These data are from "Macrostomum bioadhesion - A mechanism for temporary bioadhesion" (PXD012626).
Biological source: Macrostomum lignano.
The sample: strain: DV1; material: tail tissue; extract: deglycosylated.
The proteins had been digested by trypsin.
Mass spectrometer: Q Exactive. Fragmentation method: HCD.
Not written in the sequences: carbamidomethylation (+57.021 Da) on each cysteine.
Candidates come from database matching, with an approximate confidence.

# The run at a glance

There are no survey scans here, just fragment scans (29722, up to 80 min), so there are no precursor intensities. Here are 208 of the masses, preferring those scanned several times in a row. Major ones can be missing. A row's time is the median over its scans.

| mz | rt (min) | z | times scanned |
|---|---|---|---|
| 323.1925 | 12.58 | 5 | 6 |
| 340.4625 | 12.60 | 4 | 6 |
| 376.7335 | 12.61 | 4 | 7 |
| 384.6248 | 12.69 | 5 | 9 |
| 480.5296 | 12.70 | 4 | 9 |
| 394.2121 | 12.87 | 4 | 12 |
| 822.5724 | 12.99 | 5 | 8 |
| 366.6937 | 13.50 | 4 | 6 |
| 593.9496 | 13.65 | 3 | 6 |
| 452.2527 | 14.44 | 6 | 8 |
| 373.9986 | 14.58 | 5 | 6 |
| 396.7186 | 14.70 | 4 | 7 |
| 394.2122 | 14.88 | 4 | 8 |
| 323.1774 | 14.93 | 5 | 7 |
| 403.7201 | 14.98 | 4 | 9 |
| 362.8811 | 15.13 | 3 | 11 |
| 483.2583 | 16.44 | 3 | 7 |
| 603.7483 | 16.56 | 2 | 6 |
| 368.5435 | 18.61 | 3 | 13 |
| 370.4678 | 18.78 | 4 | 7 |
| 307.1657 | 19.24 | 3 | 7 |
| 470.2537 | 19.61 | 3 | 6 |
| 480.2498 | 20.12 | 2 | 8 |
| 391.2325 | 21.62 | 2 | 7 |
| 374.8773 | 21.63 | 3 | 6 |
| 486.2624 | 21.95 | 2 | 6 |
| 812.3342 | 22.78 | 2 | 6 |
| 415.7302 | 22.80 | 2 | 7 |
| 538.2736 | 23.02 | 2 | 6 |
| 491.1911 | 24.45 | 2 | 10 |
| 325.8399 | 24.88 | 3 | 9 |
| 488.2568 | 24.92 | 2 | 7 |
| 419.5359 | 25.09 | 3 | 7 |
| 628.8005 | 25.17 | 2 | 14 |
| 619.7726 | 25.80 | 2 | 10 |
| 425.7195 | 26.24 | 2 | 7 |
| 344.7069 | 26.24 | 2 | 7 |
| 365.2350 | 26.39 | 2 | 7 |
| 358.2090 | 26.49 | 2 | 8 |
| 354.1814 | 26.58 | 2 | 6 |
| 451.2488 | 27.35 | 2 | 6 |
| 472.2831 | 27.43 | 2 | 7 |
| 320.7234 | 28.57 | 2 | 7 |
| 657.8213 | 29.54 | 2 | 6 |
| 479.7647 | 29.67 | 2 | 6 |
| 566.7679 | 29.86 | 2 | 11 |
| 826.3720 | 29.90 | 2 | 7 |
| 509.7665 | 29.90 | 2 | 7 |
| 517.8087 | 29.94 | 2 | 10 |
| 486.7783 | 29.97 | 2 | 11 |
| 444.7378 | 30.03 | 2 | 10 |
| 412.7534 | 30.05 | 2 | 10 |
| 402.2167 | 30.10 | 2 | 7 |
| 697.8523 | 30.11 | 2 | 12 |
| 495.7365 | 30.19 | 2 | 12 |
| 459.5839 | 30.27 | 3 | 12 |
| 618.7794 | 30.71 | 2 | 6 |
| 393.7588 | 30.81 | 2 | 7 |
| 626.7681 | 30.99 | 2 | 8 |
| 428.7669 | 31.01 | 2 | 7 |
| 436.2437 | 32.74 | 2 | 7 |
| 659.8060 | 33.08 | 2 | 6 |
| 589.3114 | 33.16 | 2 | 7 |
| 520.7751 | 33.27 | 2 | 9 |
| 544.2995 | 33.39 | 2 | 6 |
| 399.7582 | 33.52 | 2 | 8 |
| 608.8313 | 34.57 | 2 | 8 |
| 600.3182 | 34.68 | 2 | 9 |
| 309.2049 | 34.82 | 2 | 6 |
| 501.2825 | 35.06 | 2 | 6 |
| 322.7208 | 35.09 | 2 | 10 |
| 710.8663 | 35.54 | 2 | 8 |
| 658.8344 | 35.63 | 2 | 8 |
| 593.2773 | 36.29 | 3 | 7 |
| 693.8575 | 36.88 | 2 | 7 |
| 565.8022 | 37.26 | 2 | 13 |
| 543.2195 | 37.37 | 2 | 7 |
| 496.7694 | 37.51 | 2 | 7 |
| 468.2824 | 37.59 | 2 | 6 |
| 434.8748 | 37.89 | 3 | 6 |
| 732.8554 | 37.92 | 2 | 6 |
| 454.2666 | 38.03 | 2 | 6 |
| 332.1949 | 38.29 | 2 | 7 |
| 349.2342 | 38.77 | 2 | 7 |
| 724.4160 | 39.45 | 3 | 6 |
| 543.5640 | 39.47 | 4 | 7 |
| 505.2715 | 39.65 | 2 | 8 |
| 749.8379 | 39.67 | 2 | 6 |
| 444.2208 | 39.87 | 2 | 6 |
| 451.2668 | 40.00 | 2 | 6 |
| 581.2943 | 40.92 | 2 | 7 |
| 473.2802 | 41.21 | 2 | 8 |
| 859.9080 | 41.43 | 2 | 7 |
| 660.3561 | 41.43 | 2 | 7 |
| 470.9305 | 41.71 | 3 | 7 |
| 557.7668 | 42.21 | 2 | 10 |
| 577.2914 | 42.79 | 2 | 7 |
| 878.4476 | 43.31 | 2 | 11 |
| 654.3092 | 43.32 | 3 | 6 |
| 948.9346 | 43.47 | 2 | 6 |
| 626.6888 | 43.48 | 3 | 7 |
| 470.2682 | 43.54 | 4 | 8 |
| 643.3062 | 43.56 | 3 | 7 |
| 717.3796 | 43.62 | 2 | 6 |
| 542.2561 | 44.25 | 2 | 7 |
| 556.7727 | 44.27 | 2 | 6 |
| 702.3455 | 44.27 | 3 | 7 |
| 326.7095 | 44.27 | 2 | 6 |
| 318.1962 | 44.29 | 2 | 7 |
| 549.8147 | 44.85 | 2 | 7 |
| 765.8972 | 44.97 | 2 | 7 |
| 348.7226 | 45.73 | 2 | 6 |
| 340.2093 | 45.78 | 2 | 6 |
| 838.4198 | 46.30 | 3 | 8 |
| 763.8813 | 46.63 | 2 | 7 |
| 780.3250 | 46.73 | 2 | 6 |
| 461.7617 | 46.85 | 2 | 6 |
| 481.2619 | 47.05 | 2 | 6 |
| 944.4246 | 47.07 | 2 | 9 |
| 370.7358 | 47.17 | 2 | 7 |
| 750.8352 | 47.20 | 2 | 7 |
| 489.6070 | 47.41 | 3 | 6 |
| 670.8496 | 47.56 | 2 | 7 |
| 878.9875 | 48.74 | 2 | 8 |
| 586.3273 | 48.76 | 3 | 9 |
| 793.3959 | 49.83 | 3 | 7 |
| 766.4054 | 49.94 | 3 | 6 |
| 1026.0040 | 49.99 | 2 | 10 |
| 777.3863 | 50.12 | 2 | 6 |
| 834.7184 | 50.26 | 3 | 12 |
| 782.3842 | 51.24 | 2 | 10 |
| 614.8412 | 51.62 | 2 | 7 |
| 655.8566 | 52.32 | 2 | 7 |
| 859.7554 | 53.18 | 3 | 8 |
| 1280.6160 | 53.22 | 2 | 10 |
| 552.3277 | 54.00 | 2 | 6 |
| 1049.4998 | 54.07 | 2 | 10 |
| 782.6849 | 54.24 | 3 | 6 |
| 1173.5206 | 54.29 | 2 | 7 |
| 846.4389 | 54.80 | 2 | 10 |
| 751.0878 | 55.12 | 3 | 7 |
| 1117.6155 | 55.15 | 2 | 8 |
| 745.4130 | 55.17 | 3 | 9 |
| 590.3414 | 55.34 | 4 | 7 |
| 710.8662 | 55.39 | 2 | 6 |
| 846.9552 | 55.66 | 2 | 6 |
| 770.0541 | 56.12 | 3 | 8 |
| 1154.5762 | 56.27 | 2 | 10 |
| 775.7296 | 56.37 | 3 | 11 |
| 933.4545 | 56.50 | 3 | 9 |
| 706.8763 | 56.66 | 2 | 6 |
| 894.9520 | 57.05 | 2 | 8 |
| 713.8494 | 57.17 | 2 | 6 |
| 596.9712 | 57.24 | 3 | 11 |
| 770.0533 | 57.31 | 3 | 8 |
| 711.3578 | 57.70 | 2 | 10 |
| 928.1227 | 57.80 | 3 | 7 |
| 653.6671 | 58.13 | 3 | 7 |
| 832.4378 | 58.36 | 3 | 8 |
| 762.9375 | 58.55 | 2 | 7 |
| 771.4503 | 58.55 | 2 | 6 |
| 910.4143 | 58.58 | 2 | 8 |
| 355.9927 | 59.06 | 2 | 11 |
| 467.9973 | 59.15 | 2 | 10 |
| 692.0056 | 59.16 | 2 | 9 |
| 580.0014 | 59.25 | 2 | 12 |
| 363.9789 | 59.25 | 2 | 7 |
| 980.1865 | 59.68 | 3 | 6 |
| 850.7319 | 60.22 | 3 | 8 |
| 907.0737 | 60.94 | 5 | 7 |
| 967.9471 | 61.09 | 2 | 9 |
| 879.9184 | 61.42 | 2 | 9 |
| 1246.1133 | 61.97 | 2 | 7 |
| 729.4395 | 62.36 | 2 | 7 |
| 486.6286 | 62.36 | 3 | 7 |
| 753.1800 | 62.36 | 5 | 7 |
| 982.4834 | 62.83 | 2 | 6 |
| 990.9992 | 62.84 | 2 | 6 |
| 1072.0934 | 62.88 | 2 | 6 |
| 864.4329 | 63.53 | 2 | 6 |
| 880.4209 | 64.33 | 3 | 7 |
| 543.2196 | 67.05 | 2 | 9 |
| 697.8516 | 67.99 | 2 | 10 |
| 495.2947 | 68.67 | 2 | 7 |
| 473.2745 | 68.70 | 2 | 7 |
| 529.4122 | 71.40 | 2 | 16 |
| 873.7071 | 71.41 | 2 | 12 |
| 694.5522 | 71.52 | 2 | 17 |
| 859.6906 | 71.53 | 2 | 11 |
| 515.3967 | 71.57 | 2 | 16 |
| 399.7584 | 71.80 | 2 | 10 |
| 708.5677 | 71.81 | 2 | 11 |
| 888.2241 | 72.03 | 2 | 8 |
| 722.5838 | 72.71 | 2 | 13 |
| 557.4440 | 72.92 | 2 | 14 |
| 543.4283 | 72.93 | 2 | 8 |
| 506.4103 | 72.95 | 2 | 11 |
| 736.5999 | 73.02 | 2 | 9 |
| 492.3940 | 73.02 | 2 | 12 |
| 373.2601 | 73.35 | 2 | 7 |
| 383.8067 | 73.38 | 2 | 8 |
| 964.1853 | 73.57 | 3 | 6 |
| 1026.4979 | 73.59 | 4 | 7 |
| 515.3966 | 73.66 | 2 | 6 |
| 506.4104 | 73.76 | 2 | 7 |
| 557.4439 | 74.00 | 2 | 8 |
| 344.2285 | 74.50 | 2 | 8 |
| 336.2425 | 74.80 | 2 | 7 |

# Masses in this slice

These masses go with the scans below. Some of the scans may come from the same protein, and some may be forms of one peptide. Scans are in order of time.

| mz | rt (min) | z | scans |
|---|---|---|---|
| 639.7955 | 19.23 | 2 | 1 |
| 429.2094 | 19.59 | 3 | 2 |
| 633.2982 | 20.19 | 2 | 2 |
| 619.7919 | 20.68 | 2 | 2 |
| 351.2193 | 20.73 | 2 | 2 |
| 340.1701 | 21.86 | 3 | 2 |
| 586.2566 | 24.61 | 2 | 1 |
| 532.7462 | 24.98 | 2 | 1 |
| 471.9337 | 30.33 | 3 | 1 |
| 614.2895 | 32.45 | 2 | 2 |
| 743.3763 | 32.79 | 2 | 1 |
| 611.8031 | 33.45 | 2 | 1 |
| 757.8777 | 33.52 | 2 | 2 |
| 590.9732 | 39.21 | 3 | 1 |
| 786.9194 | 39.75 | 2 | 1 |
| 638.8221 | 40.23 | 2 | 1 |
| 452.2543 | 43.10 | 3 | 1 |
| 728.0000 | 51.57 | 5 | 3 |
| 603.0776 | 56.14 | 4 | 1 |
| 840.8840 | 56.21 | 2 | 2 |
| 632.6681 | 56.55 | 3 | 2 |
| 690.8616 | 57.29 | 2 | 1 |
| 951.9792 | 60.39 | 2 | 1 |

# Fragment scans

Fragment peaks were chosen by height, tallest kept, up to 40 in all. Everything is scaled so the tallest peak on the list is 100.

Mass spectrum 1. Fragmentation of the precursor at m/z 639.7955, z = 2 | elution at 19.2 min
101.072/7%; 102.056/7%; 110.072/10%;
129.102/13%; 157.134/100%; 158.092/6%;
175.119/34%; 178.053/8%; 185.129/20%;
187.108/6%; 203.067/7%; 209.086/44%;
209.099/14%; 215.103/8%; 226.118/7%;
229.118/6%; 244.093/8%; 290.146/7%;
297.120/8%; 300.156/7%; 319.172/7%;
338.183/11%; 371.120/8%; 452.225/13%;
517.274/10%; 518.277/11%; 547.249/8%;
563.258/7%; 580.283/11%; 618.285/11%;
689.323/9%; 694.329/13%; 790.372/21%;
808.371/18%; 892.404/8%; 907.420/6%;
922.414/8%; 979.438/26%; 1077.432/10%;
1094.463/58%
Peptide: AIDGNNNQNYR
Reliability: high
From: Fucolectin tachylectin-4 pentraxin-1 domain-containing protein (BOX15_Mlig033295g1, A0A267GBW5)
Annotated peaks:
a2+: 157.134
y9+: 1094.463
y1+: 175.119
y8+: 979.438
b2+: 185.129
y6+: 808.371
y3+: 452.225
y5+: 694.329
y4+: 580.283
y2+: 338.183
y9-NH3+: 1077.432
y7+: 922.414
imm(Q): 101.072
y4-NH3+: 563.258
b3+: 300.156
y1-NH3+: 158.092
int. ID: 229.118

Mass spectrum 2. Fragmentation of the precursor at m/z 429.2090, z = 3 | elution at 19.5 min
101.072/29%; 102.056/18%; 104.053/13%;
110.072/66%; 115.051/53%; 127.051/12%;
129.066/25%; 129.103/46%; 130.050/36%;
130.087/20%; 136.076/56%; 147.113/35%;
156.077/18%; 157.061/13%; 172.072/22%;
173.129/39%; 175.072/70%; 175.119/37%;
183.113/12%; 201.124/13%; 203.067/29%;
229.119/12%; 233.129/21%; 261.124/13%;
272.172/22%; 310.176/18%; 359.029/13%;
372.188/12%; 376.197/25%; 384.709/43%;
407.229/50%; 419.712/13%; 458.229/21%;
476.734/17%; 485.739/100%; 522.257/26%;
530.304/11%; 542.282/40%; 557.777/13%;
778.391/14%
Peptide: GGGAGAHSFHPYK
Reliability: high
From: RRM domain-containing protein (A0A1I8JHD9)
Annotated peaks:
imm(H): 110.072
imm(Y): 136.076
b2+: 115.051
y3+: 407.229
y1-H2O+: 129.103
y1+: 147.113
y9++: 522.257
b3+: 172.072
y7++: 458.229
y1-NH3+: 130.087
y2+: 310.176
y6+: 778.391
y10++: 557.777
y10+++: 372.188

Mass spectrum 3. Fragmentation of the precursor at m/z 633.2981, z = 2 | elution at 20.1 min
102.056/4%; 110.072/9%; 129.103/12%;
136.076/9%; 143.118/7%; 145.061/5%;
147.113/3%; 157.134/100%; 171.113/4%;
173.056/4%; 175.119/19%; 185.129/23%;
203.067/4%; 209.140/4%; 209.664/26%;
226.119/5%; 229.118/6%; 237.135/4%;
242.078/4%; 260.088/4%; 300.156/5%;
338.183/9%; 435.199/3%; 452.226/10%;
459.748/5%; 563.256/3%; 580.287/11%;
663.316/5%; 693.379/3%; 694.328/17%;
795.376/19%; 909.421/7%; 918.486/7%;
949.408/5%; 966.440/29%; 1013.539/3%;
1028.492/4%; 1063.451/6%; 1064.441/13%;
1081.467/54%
Peptide: AIDGNTNQNYR
Reliability: high
From: Fucolectin tachylectin-4 pentraxin-1 domain-containing protein (BOX15_Mlig033295g1, A0A267GBW5)
Annotated peaks:
a2+: 157.134
y9+: 1081.467
y8+: 966.440
b2+: 185.129
y1+: 175.119
y6+: 795.376
y5+: 694.328
y9-NH3+: 1064.441
y4+: 580.287
y3+: 452.226
imm(Y): 136.076
y2+: 338.183
y7+: 909.421
int. ID: 229.118
y9-H2O+: 1063.451
b3+: 300.156
y8-NH3+: 949.408
int. DG-CO: 145.061
int. DG: 173.056
y3-NH3+: 435.199
y4-NH3+: 563.256

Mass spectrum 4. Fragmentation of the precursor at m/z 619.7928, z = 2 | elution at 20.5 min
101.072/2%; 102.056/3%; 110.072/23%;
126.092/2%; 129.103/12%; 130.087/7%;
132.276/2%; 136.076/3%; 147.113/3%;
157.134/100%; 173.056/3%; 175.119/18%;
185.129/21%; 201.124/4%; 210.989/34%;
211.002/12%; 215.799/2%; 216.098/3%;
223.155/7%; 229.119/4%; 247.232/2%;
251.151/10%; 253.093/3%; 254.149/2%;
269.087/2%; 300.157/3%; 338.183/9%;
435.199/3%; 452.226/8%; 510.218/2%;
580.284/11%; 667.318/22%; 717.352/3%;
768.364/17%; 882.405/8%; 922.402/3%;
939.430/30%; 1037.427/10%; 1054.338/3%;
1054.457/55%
Peptide: AIDGNTSQNYR
Reliability: high
From: Fucolectin tachylectin-4 pentraxin-1 domain-containing protein (BOX15_Mlig033295g1, A0A267GBW5)
Annotated peaks:
a2+: 157.134
y9+: 1054.457
y8+: 939.430
y5+: 667.318
b2+: 185.129
y1+: 175.119
y6+: 768.364
y4+: 580.284
y9-NH3+: 1037.427
y2+: 338.183
y3+: 452.226
y7+: 882.405
int. ID: 229.119
int. ID-CO: 201.124
int. DG: 173.056
imm(Y): 136.076
y8-NH3+: 922.402
int. NT: 216.098
y3-NH3+: 435.199
b3+: 300.157
imm(Q): 101.072

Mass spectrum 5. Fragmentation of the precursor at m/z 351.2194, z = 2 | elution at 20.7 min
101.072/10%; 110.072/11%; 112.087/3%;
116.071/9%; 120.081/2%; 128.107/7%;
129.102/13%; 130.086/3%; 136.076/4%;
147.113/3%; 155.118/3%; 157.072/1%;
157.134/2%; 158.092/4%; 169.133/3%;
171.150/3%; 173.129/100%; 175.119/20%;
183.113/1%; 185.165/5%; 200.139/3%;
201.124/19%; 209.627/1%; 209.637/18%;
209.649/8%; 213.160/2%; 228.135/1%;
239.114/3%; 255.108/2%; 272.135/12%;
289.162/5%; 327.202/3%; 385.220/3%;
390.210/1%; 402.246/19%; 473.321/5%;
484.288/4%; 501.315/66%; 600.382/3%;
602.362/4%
Peptide: TVVLGGR
Reliability: high
From: Pribosyltran_N domain-containing protein (A0A1I8J5L7)
Annotated peaks:
a2+: 173.129
y5+: 501.315
y1+: 175.119
b2+: 201.124
y4+: 402.246
y3-NH3+: 272.135
int. VL-CO: 185.165
y3+: 289.162
y5-NH3+: 484.288
y1-NH3+: 158.092
y6+: 600.382
y4-NH3+: 385.220
int. VLGG: 327.202
imm(R-NH3): 112.087
int. VL: 213.160
int. LGG: 228.135
b2-H2O+: 183.113

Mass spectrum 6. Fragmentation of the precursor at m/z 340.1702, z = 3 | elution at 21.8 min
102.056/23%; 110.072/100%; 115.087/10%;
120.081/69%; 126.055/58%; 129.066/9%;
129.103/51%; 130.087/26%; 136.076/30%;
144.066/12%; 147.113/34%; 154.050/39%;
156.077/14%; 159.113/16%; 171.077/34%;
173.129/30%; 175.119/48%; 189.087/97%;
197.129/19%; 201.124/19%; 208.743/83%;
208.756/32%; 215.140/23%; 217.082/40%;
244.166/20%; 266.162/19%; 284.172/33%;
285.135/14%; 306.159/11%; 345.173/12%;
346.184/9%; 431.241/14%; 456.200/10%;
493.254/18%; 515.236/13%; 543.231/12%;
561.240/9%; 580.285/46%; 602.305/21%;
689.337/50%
Peptide: SELSGNFHK
Reliability: high
From: Uncharacterized protein (BOX15_Mlig017507g1, A0A267GB27)
Annotated peaks:
imm(H): 110.072
a2+: 189.087
imm(F): 120.081
y1-H2O+: 129.103
y6+: 689.337
b2+: 217.082
y1+: 147.113
y2+: 284.172
int. LS-CO: 173.129
y1-NH3+: 130.087
imm(E): 102.056
y5+: 602.305
int. LS: 201.124
y2-H2O+: 266.162
int. FH: 285.135
y3+: 431.241
y6++: 345.173
int. GNFH: 456.200

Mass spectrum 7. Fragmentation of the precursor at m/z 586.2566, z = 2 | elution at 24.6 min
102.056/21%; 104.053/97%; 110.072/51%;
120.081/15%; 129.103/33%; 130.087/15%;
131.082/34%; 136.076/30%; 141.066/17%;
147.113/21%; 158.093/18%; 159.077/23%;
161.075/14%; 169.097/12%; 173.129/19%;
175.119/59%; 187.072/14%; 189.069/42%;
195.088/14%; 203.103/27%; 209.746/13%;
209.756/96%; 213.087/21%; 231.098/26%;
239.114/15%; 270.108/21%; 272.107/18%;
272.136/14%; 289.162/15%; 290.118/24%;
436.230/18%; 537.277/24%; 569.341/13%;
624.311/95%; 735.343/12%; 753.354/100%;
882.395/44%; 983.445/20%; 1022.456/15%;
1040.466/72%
Peptide: MGTEESTFNR
Reliability: high
From: Uncharacterized protein (BOX15_Mlig017507g1, A0A267GB27)
Annotated peaks:
y6+: 753.354
imm(M): 104.053
y5+: 624.311
y9+: 1040.466
y1+: 175.119
y7+: 882.395
b2+: 189.069
int. GT-CO: 131.082
int. TE-CO: 203.103
int. TE: 231.098
y4+: 537.277
b3+: 290.118
int. GT: 159.077
int. TE-H2O: 213.087
imm(E): 102.056
y8+: 983.445
y1-NH3+: 158.093
y3+: 436.230
b3-H2O+: 272.107
int. GT-H2O: 141.066
y2+: 289.162
y9-H2O+: 1022.456
imm(F): 120.081
y2-NH3+: 272.136
a2+: 161.075
y6-H2O+: 735.343

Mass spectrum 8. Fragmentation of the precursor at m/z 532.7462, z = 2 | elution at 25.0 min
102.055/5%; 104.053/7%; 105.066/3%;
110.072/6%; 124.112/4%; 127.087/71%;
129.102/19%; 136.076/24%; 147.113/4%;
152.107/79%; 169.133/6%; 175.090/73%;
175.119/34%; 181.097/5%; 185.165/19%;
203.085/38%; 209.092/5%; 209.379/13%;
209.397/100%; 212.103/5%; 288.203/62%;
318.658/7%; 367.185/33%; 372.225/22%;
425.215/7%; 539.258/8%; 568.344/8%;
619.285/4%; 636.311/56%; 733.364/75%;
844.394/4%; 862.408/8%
Peptide: AMEPPNYSR
Reliability: high
From: RRM domain-containing protein (A0A1I8JHD9)
Annotated peaks:
y6+: 733.364
a2+: 175.090
y5+: 636.311
b2+: 203.085
y1+: 175.119
y6++: 367.185
imm(Y): 136.076
y7+: 862.408
y4+: 539.258
imm(M): 104.053
y5++: 318.658
y3+: 425.215
imm(E): 102.055
int. PN: 212.103
y5-NH3+: 619.285
y7-H2O+: 844.394

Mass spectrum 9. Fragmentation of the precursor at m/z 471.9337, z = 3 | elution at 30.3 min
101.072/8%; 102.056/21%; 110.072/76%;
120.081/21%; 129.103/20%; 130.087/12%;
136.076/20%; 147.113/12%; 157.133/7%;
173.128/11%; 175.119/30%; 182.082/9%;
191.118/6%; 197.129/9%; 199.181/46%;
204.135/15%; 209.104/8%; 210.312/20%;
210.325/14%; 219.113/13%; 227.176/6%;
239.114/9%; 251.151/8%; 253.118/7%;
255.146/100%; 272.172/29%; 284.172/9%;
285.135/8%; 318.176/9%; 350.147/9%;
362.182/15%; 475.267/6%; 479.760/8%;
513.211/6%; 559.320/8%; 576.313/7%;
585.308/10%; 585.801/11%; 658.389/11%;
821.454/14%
Peptide: LIQTHYVQLNGK
Reliability: high
From: RRM domain-containing protein (A0A1I8JHD9)
Annotated peaks:
imm(H): 110.072
a2+: 199.181
imm(Y): 136.076
y1-H2O+: 129.103
y2+: 204.135
y7+: 821.454
y1+: 147.113
y1-NH3+: 130.087
y10-NH3++: 585.801
y6+: 658.389
y10-H2O++: 585.308
y3+: 318.176
imm(Q): 101.072
y5+: 559.320
y8++: 479.760
b5-NH3+: 576.313
b2+: 227.176

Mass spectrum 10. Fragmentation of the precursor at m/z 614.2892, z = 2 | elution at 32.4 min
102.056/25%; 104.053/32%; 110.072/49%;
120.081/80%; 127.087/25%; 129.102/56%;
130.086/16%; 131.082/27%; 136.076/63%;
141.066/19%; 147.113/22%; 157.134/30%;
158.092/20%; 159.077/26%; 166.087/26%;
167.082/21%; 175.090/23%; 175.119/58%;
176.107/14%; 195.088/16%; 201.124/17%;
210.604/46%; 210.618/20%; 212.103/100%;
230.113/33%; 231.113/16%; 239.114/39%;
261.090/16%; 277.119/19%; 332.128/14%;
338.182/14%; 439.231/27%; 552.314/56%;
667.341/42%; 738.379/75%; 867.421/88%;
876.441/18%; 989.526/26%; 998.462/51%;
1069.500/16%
Peptide: ASAMEADITYR
Reliability: high
From: Usp domain-containing protein (A0A1I8HA76)
Annotated peaks:
b3-H2O+: 212.103
y7+: 867.421
y6+: 738.379
imm(Y): 136.076
y1+: 175.119
y4+: 552.314
y8+: 998.462
y5+: 667.341
b3+: 230.113
imm(M): 104.053
a2+: 131.082
y3+: 439.231
b2+: 159.077
imm(E): 102.056
y1-NH3+: 158.092
b2-H2O+: 141.066
y9+: 1069.500
int. ME: 261.090
int. AME: 332.128
y2+: 338.182

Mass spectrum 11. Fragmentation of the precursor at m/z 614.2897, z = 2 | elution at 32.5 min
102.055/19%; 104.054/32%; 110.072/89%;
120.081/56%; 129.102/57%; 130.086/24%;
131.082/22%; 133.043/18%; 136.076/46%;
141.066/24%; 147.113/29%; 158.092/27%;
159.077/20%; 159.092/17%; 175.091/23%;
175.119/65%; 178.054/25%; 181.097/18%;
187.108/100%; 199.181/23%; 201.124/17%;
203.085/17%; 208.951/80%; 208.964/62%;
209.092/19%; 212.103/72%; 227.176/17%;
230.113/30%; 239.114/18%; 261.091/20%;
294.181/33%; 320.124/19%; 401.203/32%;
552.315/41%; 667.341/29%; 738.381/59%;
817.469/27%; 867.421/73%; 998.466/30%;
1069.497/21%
Same precursor as scan 10 and at about the same time. Shared peaks include that scan's b3+, y1+, y4+, y5+, y6+, y7+, y8+ and y9+.
Peptide: ASAMEADITYR
Reliability: high
From: Usp domain-containing protein (A0A1I8HA76)
Annotated peaks:
y7+: 867.421
b3-H2O+: 212.103
y1+: 175.119
y6+: 738.381
imm(Y): 136.076
y4+: 552.315
int. ADIT: 401.203
imm(M): 104.054
y8+: 998.466
b3+: 230.113
y5+: 667.341
y1-NH3+: 158.092
b2-H2O+: 141.066
int. AM-CO: 175.091
a2+: 131.082
y9+: 1069.497
b2+: 159.077
int. ME: 261.091
imm(E): 102.055
int. AM: 203.085

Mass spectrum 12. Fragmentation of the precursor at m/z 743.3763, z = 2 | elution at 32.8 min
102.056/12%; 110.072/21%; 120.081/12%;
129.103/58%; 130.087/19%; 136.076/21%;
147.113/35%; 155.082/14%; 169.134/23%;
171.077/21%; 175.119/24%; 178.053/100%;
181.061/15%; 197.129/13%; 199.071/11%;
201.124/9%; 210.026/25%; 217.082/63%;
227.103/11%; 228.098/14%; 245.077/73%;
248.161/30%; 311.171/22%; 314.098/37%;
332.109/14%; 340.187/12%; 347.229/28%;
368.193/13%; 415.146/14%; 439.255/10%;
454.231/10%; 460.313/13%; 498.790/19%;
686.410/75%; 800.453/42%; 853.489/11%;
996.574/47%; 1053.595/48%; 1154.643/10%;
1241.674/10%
Peptide: DESTGPVNPEIVTK
Reliability: high
From: Uncharacterized protein (BOX15_Mlig017507g1, A0A267GB27)
Annotated peaks:
y6+: 686.410
b2+: 245.077
a2+: 217.082
y1-H2O+: 129.103
y10+: 1053.595
y9+: 996.574
y7+: 800.453
b3-H2O+: 314.098
y1+: 147.113
y2+: 248.161
y3+: 347.229
int. PV-CO: 169.134
int. PVN: 311.171
y9++: 498.790
y1-NH3+: 130.087
int. GP: 155.082
b4-H2O+: 415.146
b3+: 332.109
y4+: 460.313
int. GPVN: 368.193
int. PV: 197.129
int. PEI: 340.187
imm(E): 102.056
int. PE: 227.103
y11+: 1154.643
int. PEIV: 439.255
int. NPEI: 454.231
y12+: 1241.674
int. VT: 201.124

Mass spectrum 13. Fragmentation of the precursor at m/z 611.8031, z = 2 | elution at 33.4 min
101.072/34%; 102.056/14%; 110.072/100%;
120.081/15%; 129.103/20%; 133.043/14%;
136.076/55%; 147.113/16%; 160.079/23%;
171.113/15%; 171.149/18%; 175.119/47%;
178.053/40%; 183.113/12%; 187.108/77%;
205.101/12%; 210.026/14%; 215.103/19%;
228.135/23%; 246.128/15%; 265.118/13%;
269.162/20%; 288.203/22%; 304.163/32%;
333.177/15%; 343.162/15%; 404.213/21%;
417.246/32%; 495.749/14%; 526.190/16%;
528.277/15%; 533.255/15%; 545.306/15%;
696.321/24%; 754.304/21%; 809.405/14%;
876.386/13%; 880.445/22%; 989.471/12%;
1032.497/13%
Peptide: DVQALYEAGEK
Reliability: high
From: Uncharacterized protein (BOX15_Mlig017507g1, A0A267GB27)
Annotated peaks:
a2+: 187.108
imm(Y): 136.076
imm(Q): 101.072
y6+: 696.321
y8+: 880.445
y4+: 404.213
y1-H2O+: 129.103
b2+: 215.103
y1+: 147.113
b3+: 343.162
y5+: 533.255
y3+: 333.177
y9-H2O++: 495.749
imm(E): 102.056
y7+: 809.405

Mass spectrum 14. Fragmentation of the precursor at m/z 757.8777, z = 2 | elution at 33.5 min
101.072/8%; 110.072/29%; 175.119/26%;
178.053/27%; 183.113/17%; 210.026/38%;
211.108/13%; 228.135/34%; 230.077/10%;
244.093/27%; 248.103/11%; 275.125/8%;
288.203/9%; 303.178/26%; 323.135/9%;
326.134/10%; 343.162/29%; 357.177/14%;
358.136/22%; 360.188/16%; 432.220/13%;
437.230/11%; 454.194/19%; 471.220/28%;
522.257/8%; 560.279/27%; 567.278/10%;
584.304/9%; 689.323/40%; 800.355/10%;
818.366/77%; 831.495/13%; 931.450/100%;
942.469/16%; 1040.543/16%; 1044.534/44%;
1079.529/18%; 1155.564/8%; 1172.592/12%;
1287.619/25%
Peptide: LNDQLLEEQEQR
Reliability: high
From: Paramyosin (A0A1I8I3Y4)
Annotated peaks:
y7+: 931.450
y6+: 818.366
y8+: 1044.534
y5+: 689.323
b2+: 228.135
b3+: 343.162
b4+: 471.220
int. DQ: 244.093
y4+: 560.279
y2+: 303.178
y1+: 175.119
y10+: 1287.619
int. NDQ: 358.136
b4-NH3+: 454.194
int. DQL: 357.177
b2-NH3+: 211.108
y3+: 432.220
y9+: 1172.592
int. ND: 230.077
y6-H2O+: 800.355
b5-NH3+: 567.278
b3-NH3+: 326.134
b5+: 584.304
imm(Q): 101.072
y9-NH3+: 1155.564

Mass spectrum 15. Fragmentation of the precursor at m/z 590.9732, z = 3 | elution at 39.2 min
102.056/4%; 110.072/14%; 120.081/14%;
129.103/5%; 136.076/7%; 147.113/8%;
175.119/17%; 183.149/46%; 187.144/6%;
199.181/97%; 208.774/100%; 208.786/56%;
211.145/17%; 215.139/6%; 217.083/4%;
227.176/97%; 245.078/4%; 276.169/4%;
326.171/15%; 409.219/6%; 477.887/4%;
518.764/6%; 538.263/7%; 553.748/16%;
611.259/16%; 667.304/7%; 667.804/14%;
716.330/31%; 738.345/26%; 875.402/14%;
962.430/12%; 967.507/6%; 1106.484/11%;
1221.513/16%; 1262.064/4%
Peptide: ILIPLDGSSHAEEAYR
Reliability: high
From: Usp domain-containing protein (A0A1I8HA76)
Annotated peaks:
a2+: 199.181
b2+: 227.176
int. IP-CO: 183.149
y13++: 716.330
y6+: 738.345
y1+: 175.119
int. IP: 211.145
y11+: 1221.513
y11++: 611.259
y10++: 553.748
int. PLD: 326.171
y12++: 667.804
imm(H): 110.072
y7+: 875.402
y8+: 962.430
y10+: 1106.484
y4+: 538.263
imm(Y): 136.076
y5+: 667.304
y3+: 409.219
imm(E): 102.056
y13+++: 477.887

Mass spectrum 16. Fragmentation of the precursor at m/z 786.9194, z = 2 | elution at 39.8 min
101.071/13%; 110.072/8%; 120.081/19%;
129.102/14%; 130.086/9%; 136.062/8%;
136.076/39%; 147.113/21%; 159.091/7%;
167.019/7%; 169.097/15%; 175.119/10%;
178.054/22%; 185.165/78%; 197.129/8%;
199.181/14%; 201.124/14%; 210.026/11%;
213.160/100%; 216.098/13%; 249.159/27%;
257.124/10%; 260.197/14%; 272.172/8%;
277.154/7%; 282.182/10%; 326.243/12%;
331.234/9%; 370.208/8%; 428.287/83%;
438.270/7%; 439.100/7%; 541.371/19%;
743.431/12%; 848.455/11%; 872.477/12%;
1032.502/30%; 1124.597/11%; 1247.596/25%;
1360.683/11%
Peptide: VIISQCESDLPAIK
Reliability: high
From: Uncharacterized protein (BOX15_Mlig017507g1, A0A267GB27)
Annotated peaks:
b2+: 213.160
y4+: 428.287
a2+: 185.165
y9+: 1032.502
y11+: 1247.596
y1+: 147.113
y5+: 541.371
int. PA: 169.097
y1-H2O+: 129.102
y2+: 260.197
int. IS: 201.124
imm(Q): 101.071
int. SQ: 216.098
b3+: 326.243
y7+: 743.431
y8+: 872.477
y12+: 1360.683
int. LPA: 282.182
y3+: 331.234
y1-NH3+: 130.086

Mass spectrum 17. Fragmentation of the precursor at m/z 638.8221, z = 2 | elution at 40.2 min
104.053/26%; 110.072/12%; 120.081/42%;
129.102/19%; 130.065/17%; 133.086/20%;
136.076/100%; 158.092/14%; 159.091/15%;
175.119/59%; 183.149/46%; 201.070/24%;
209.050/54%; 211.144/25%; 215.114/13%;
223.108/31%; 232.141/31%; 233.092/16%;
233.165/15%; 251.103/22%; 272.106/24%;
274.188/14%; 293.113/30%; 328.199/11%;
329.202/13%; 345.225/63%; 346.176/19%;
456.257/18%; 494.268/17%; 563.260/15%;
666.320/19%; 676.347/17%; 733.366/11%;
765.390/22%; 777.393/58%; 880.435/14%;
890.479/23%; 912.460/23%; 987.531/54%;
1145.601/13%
Peptide: MSAPLTLCEVR
Reliability: high
From: Fucolectin tachylectin-4 pentraxin-1 domain-containing protein (BOX15_Mlig033295g1, A0A267GBW5)
Annotated peaks:
y1+: 175.119
y6+: 777.393
y8+: 987.531
imm(M): 104.053
b2-H2O+: 201.070
b3-H2O+: 272.106
y7+: 890.479
y8++: 494.268
y5+: 676.347
y4+: 563.260
y2+: 274.188
y1-NH3+: 158.092
y10+: 1145.601

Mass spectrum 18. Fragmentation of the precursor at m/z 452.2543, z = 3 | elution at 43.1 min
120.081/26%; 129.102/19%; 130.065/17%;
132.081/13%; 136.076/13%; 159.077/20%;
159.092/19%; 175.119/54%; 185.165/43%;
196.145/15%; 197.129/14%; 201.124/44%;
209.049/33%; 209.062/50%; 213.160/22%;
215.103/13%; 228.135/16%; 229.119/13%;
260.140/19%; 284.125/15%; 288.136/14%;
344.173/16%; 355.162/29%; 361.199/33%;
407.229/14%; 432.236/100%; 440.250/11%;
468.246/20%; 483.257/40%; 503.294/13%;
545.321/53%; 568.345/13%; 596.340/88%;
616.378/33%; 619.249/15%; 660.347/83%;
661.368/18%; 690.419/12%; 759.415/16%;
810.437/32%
Peptide: KPGEALVDIAWR
Reliability: high
From: Usp domain-containing protein (A0A1I8HA76)
Annotated peaks:
y3+: 432.236
b6+: 596.340
y5+: 660.347
y1+: 175.119
y4+: 545.321
int. DI-CO: 201.124
int. LV-CO: 185.165
b5+: 483.257
y2+: 361.199
b8+: 810.437
int. PGEA: 355.162
int. LV: 213.160
int. PGEAL: 468.246
imm(W): 159.092
y2-NH3+: 344.173
y6+: 759.415
int. PGE: 284.125
int. DI: 229.119
int. VD: 215.103
a6+: 568.345

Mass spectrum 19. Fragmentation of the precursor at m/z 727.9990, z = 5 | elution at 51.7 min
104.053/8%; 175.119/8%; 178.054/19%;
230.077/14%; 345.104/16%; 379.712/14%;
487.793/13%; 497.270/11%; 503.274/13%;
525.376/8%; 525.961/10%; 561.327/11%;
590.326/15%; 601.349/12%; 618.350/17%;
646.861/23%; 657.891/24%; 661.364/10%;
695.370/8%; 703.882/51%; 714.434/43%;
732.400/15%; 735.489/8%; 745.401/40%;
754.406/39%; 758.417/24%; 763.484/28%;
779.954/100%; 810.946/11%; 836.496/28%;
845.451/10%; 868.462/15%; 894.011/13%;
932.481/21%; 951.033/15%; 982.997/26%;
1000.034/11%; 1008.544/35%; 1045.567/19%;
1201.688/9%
Peptide: unknown

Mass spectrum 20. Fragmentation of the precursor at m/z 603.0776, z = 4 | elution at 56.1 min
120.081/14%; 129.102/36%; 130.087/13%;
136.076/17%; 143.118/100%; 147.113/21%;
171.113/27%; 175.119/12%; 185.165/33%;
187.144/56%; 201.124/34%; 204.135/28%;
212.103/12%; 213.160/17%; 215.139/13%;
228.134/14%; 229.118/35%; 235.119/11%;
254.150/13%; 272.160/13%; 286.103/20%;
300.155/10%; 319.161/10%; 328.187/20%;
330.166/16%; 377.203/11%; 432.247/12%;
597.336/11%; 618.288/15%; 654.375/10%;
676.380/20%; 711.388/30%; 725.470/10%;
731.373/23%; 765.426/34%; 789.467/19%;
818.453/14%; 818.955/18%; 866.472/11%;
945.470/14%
Peptide: YKDPNIVDLVLNSATPHVIDGK with an M+1 precursor
Reliability: fairly high
From: RRM domain-containing protein (A0A1I8JHD9)
Annotated peaks:
y1-H2O+: 129.102
y7+: 765.426
y2+: 204.135
b6+: 731.373
y1+: 147.113
int. IVD: 328.187
imm(Y): 136.076
b5+: 618.288
b8+: 945.470
y1-NH3+: 130.087
y4+: 432.247
y8+: 866.472
y3+: 319.161

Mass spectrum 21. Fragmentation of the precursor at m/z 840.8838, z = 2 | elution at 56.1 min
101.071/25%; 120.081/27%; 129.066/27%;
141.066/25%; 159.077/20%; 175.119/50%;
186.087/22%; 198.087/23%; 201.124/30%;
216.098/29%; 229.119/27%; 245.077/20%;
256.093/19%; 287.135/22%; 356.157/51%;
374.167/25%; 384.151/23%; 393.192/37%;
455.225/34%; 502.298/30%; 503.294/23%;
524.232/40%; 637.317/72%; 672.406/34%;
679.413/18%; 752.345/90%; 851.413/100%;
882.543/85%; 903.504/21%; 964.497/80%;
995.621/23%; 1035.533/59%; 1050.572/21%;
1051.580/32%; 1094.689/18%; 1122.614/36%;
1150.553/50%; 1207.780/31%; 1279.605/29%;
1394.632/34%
Peptide: GAGTDEDALVDIMSMR
Reliability: high
From: Uncharacterized protein (BOX15_Mlig017507g1, A0A267GB27)
Annotated peaks:
y7+: 851.413
y6+: 752.345
y8+: 964.497
y5+: 637.317
y9+: 1035.533
y10+: 1150.553
y1+: 175.119
y4+: 524.232
y3+: 393.192
y12+: 1394.632
int. DI-CO: 201.124
y11+: 1279.605
b2+: 129.066
int. DI: 229.119
int. GT-H2O: 141.066
a2+: 101.071
b5-H2O+: 384.151
b3+: 186.087
b4+: 287.135
int. DE: 245.077
int. GT: 159.077

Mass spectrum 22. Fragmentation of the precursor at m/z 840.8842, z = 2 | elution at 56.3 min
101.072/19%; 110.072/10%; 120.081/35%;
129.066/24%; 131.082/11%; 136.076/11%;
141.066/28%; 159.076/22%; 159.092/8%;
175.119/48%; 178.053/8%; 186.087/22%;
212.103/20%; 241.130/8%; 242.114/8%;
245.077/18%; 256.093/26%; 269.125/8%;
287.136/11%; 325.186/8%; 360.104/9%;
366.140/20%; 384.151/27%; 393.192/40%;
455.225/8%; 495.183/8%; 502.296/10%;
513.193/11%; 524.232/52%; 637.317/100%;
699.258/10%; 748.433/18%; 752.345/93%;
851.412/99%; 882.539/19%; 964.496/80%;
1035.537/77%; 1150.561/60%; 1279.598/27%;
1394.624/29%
Same precursor as scan 21 and at about the same time. Recurring here: scan 21's y5+, y6+, y7+, y8+, y9+, y10+, y11+ and y12+.
Peptide: GAGTDEDALVDIMSMR
Reliability: high
From: Uncharacterized protein (BOX15_Mlig017507g1, A0A267GB27)
Annotated peaks:
y5+: 637.317
y7+: 851.412
y6+: 752.345
y8+: 964.496
y9+: 1035.537
y10+: 1150.561
y4+: 524.232
y1+: 175.119
y3+: 393.192
y12+: 1394.624
int. GT-H2O: 141.066
y11+: 1279.598
b5-H2O+: 384.151
b2+: 129.066
int. GT: 159.076
b3+: 186.087
a2+: 101.072
int. DE: 245.077
int. GT-CO: 131.082
b6-H2O+: 513.193
b4+: 287.136
b8-H2O+: 699.258
int. DED: 360.104
b4-H2O+: 269.125

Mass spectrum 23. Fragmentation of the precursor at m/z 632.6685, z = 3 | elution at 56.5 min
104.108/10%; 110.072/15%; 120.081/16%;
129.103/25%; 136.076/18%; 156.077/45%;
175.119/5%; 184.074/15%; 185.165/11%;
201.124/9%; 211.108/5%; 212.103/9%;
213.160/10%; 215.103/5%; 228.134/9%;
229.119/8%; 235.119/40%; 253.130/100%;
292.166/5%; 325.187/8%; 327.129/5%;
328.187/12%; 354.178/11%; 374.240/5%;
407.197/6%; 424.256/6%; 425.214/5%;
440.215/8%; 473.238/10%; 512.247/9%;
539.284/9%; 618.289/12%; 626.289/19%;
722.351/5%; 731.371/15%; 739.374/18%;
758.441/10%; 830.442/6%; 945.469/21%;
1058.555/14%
Peptide: YKDPNIVDLVLNSATPH
Reliability: high
From: RRM domain-containing protein (A0A1I8JHD9)
Annotated peaks:
y2+: 253.130
y1+: 156.077
y2-H2O+: 235.119
b8+: 945.469
y6+: 626.289
y7+: 739.374
imm(Y): 136.076
imm(H): 110.072
b6+: 731.371
b9+: 1058.555
int. IVD: 328.187
b5+: 618.289
y3+: 354.178
int. IV-CO: 185.165
b8++: 473.238
int. IV: 213.160
int. PN: 212.103
y5+: 512.247
int. NI: 228.134
int. PNIVD: 539.284
int. DL-CO: 201.124
int. DL: 229.119
int. PNI: 325.187
int. DPNI: 440.215
b3+: 407.197
b7+: 830.442
int. PNIV: 424.256
int. VD: 215.103
b2+: 292.166
y7-NH3+: 722.351
int. DPN: 327.129
y4+: 425.214

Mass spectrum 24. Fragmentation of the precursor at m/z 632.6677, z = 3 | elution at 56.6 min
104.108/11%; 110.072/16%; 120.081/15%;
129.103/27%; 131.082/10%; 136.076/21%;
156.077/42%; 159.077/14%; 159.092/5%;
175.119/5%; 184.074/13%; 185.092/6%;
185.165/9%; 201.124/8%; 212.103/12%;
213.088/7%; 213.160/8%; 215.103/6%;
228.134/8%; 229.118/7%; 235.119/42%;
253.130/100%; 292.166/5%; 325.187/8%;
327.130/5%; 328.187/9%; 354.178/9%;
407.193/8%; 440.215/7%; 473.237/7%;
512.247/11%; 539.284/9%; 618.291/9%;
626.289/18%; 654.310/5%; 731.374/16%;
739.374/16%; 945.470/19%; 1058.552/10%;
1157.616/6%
The same precursor as scan 23 and at about the same time. Recurring here: scan 23's b8++, b9+, y1+, y2+, y3+, y5+, y6+ and y7+.
Peptide: YKDPNIVDLVLNSATPH
Reliability: high
From: RRM domain-containing protein (A0A1I8JHD9)
Annotated peaks:
y2+: 253.130
y1+: 156.077
y2-H2O+: 235.119
imm(Y): 136.076
b8+: 945.470
y6+: 626.289
b6+: 731.374
imm(H): 110.072
y7+: 739.374
int. SA: 159.077
int. PN: 212.103
y5+: 512.247
b9+: 1058.552
int. SA-CO: 131.082
int. IV-CO: 185.165
int. PNIVD: 539.284
int. IVD: 328.187
y3+: 354.178
b5+: 618.291
int. NI: 228.134
int. DL-CO: 201.124
b3+: 407.193
int. PNI: 325.187
int. IV: 213.160
int. DL: 229.118
int. DP: 213.088
b8++: 473.237
int. DPNI: 440.215
b10+: 1157.616
int. VD: 215.103
int. DP-CO: 185.092
b2+: 292.166
int. DPN: 327.130

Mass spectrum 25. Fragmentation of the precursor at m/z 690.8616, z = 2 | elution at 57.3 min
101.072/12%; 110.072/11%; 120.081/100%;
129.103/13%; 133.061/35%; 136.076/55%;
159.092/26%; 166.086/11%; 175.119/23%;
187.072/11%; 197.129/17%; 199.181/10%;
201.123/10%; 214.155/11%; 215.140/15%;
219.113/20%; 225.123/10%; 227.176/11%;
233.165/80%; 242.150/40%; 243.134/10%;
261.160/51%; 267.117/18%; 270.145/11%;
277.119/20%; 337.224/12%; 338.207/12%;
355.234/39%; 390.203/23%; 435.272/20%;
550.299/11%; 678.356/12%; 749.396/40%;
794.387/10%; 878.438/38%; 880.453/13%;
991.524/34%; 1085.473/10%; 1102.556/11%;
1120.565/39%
Peptide: LFELEAQDLFR
Reliability: high
From: Dynamin-type G domain-containing protein (BOX15_Mlig000823g1, A0A267EC43)
Annotated peaks:
imm(F): 120.081
a2+: 233.165
b2+: 261.160
y6+: 749.396
y9+: 1120.565
y7+: 878.438
y8+: 991.524
b3+: 390.203
y1+: 175.119
int. FE: 277.119
y3+: 435.272
int. EL-CO: 215.140
y5+: 678.356
imm(Q): 101.072
y9-H2O+: 1102.556
y4+: 550.299
int. EL: 243.134
int. EL-H2O: 225.123

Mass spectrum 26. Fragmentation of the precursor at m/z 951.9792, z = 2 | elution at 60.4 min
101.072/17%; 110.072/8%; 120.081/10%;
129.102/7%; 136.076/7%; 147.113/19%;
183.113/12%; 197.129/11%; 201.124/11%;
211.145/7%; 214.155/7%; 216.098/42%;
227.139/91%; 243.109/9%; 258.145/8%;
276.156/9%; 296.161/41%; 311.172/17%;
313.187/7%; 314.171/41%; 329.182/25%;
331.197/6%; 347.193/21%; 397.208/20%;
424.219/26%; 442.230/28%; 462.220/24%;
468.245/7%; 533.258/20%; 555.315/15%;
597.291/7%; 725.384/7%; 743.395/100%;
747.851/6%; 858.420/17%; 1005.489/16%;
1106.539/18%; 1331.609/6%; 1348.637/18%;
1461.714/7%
Peptide: [Acetyl]-ALSQINQTFDPLADAEK
Reliability: high
From: Uncharacterized protein (BOX15_Mlig017507g1, A0A267GB27)
Annotated peaks:
y7+: 743.395
b2+: 227.139
int. SQ: 216.098
b3+: 314.171
b3-H2O+: 296.161
b4+: 442.230
b4-H2O+: 424.219
y3-H2O+: 329.182
y4+: 462.220
y3+: 347.193
int. DPLA: 397.208
y5+: 533.258
y1+: 147.113
y12+: 1348.637
y10+: 1106.539
y8+: 858.420
imm(Q): 101.072
y9+: 1005.489
b5+: 555.315
int. LS-H2O: 183.113
int. LS: 201.124
imm(F): 120.081
int. NQ: 243.109
y2+: 276.156
y2-H2O+: 258.145
int. PLADAE: 597.291
y1-H2O+: 129.102
int. PLADA: 468.245
y7-H2O+: 725.384
int. PL: 211.145
y13+: 1461.714
y12-NH3+: 1331.609

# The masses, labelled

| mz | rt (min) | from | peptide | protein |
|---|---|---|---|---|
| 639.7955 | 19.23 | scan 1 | AIDGNNNQNYR | Fucolectin tachylectin-4 pentraxin-1 domain-containing protein (A0A267GBW5) |
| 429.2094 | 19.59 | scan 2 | GGGAGAHSFHPYK | RRM domain-containing protein (A0A1I8JHD9) |
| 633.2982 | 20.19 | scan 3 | AIDGNTNQNYR | Fucolectin tachylectin-4 pentraxin-1 domain-containing protein (A0A267GBW5) |
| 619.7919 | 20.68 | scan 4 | AIDGNTSQNYR | Fucolectin tachylectin-4 pentraxin-1 domain-containing protein (A0A267GBW5) |
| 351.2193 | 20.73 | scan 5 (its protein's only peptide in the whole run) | TVVLGGR | Pribosyltran_N domain-containing protein (A0A1I8J5L7) (rests on one peptide) |
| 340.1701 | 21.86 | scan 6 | SELSGNFHK | Uncharacterized protein (A0A267GB27) |
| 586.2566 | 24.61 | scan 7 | MGTEESTFNR | Uncharacterized protein (A0A267GB27) |
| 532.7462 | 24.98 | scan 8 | AMEPPNYSR | RRM domain-containing protein (A0A1I8JHD9) |
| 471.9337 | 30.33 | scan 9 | LIQTHYVQLNGK | RRM domain-containing protein (A0A1I8JHD9) |
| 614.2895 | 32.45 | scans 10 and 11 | ASAMEADITYR | Usp domain-containing protein (A0A1I8HA76) |
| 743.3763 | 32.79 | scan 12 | DESTGPVNPEIVTK | Uncharacterized protein (A0A267GB27) |
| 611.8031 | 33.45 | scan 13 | DVQALYEAGEK | Uncharacterized protein (A0A267GB27) |
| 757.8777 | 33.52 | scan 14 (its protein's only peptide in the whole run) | LNDQLLEEQEQR | Paramyosin (A0A1I8I3Y4) (rests on one peptide) |
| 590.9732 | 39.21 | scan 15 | ILIPLDGSSHAEEAYR | Usp domain-containing protein (A0A1I8HA76) |
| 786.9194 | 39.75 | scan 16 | VIISQCESDLPAIK | Uncharacterized protein (A0A267GB27) |
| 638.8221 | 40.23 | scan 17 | MSAPLTLCEVR | Fucolectin tachylectin-4 pentraxin-1 domain-containing protein (A0A267GBW5) |
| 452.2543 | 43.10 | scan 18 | KPGEALVDIAWR | Usp domain-containing protein (A0A1I8HA76) |
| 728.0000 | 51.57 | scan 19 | not assigned | - |
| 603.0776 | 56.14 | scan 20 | YKDPNIVDLVLNSATPHVIDGK with an M+1 precursor | RRM domain-containing protein (A0A1I8JHD9) |
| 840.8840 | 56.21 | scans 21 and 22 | GAGTDEDALVDIMSMR | Uncharacterized protein (A0A267GB27) |
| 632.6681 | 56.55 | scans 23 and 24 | YKDPNIVDLVLNSATPH | RRM domain-containing protein (A0A1I8JHD9) |
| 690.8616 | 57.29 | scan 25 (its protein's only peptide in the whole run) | LFELEAQDLFR | Dynamin-type G domain-containing protein (A0A267EC43) (rests on one peptide) |
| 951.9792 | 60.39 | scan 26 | [Acetyl]-ALSQINQTFDPLADAEK | Uncharacterized protein (A0A267GB27) |

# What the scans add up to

- Scans 1, 3, 4 and 17: 4 peptides of Fucolectin tachylectin-4 pentraxin-1 domain-containing protein (BOX15_Mlig033295g1, A0A267GBW5). These scans cover residues 109-119, 200-210, 242-252 and 386-396 of its 494 residues.
- Scans 2, 8, 9, 20, 23 and 24: 5 peptides of RRM domain-containing protein (A0A1I8JHD9). These scans cover residues 65-86, 162-173, 179-187 and 329-341 of its 344 residues.
- Scans 6, 7, 12, 13, 16, 21, 22 and 26: 7 peptides of Uncharacterized protein (BOX15_Mlig017507g1, A0A267GB27). These scans cover residues 2-18, 66-74, 97-112, 157-181, 183-192 and 268-281 of its 315 residues.
- Scans 10, 11, 15 and 18: 3 peptides of Usp domain-containing protein (A0A1I8HA76). These scans cover residues 14-29, 80-90 and 107-118 of its 391 residues.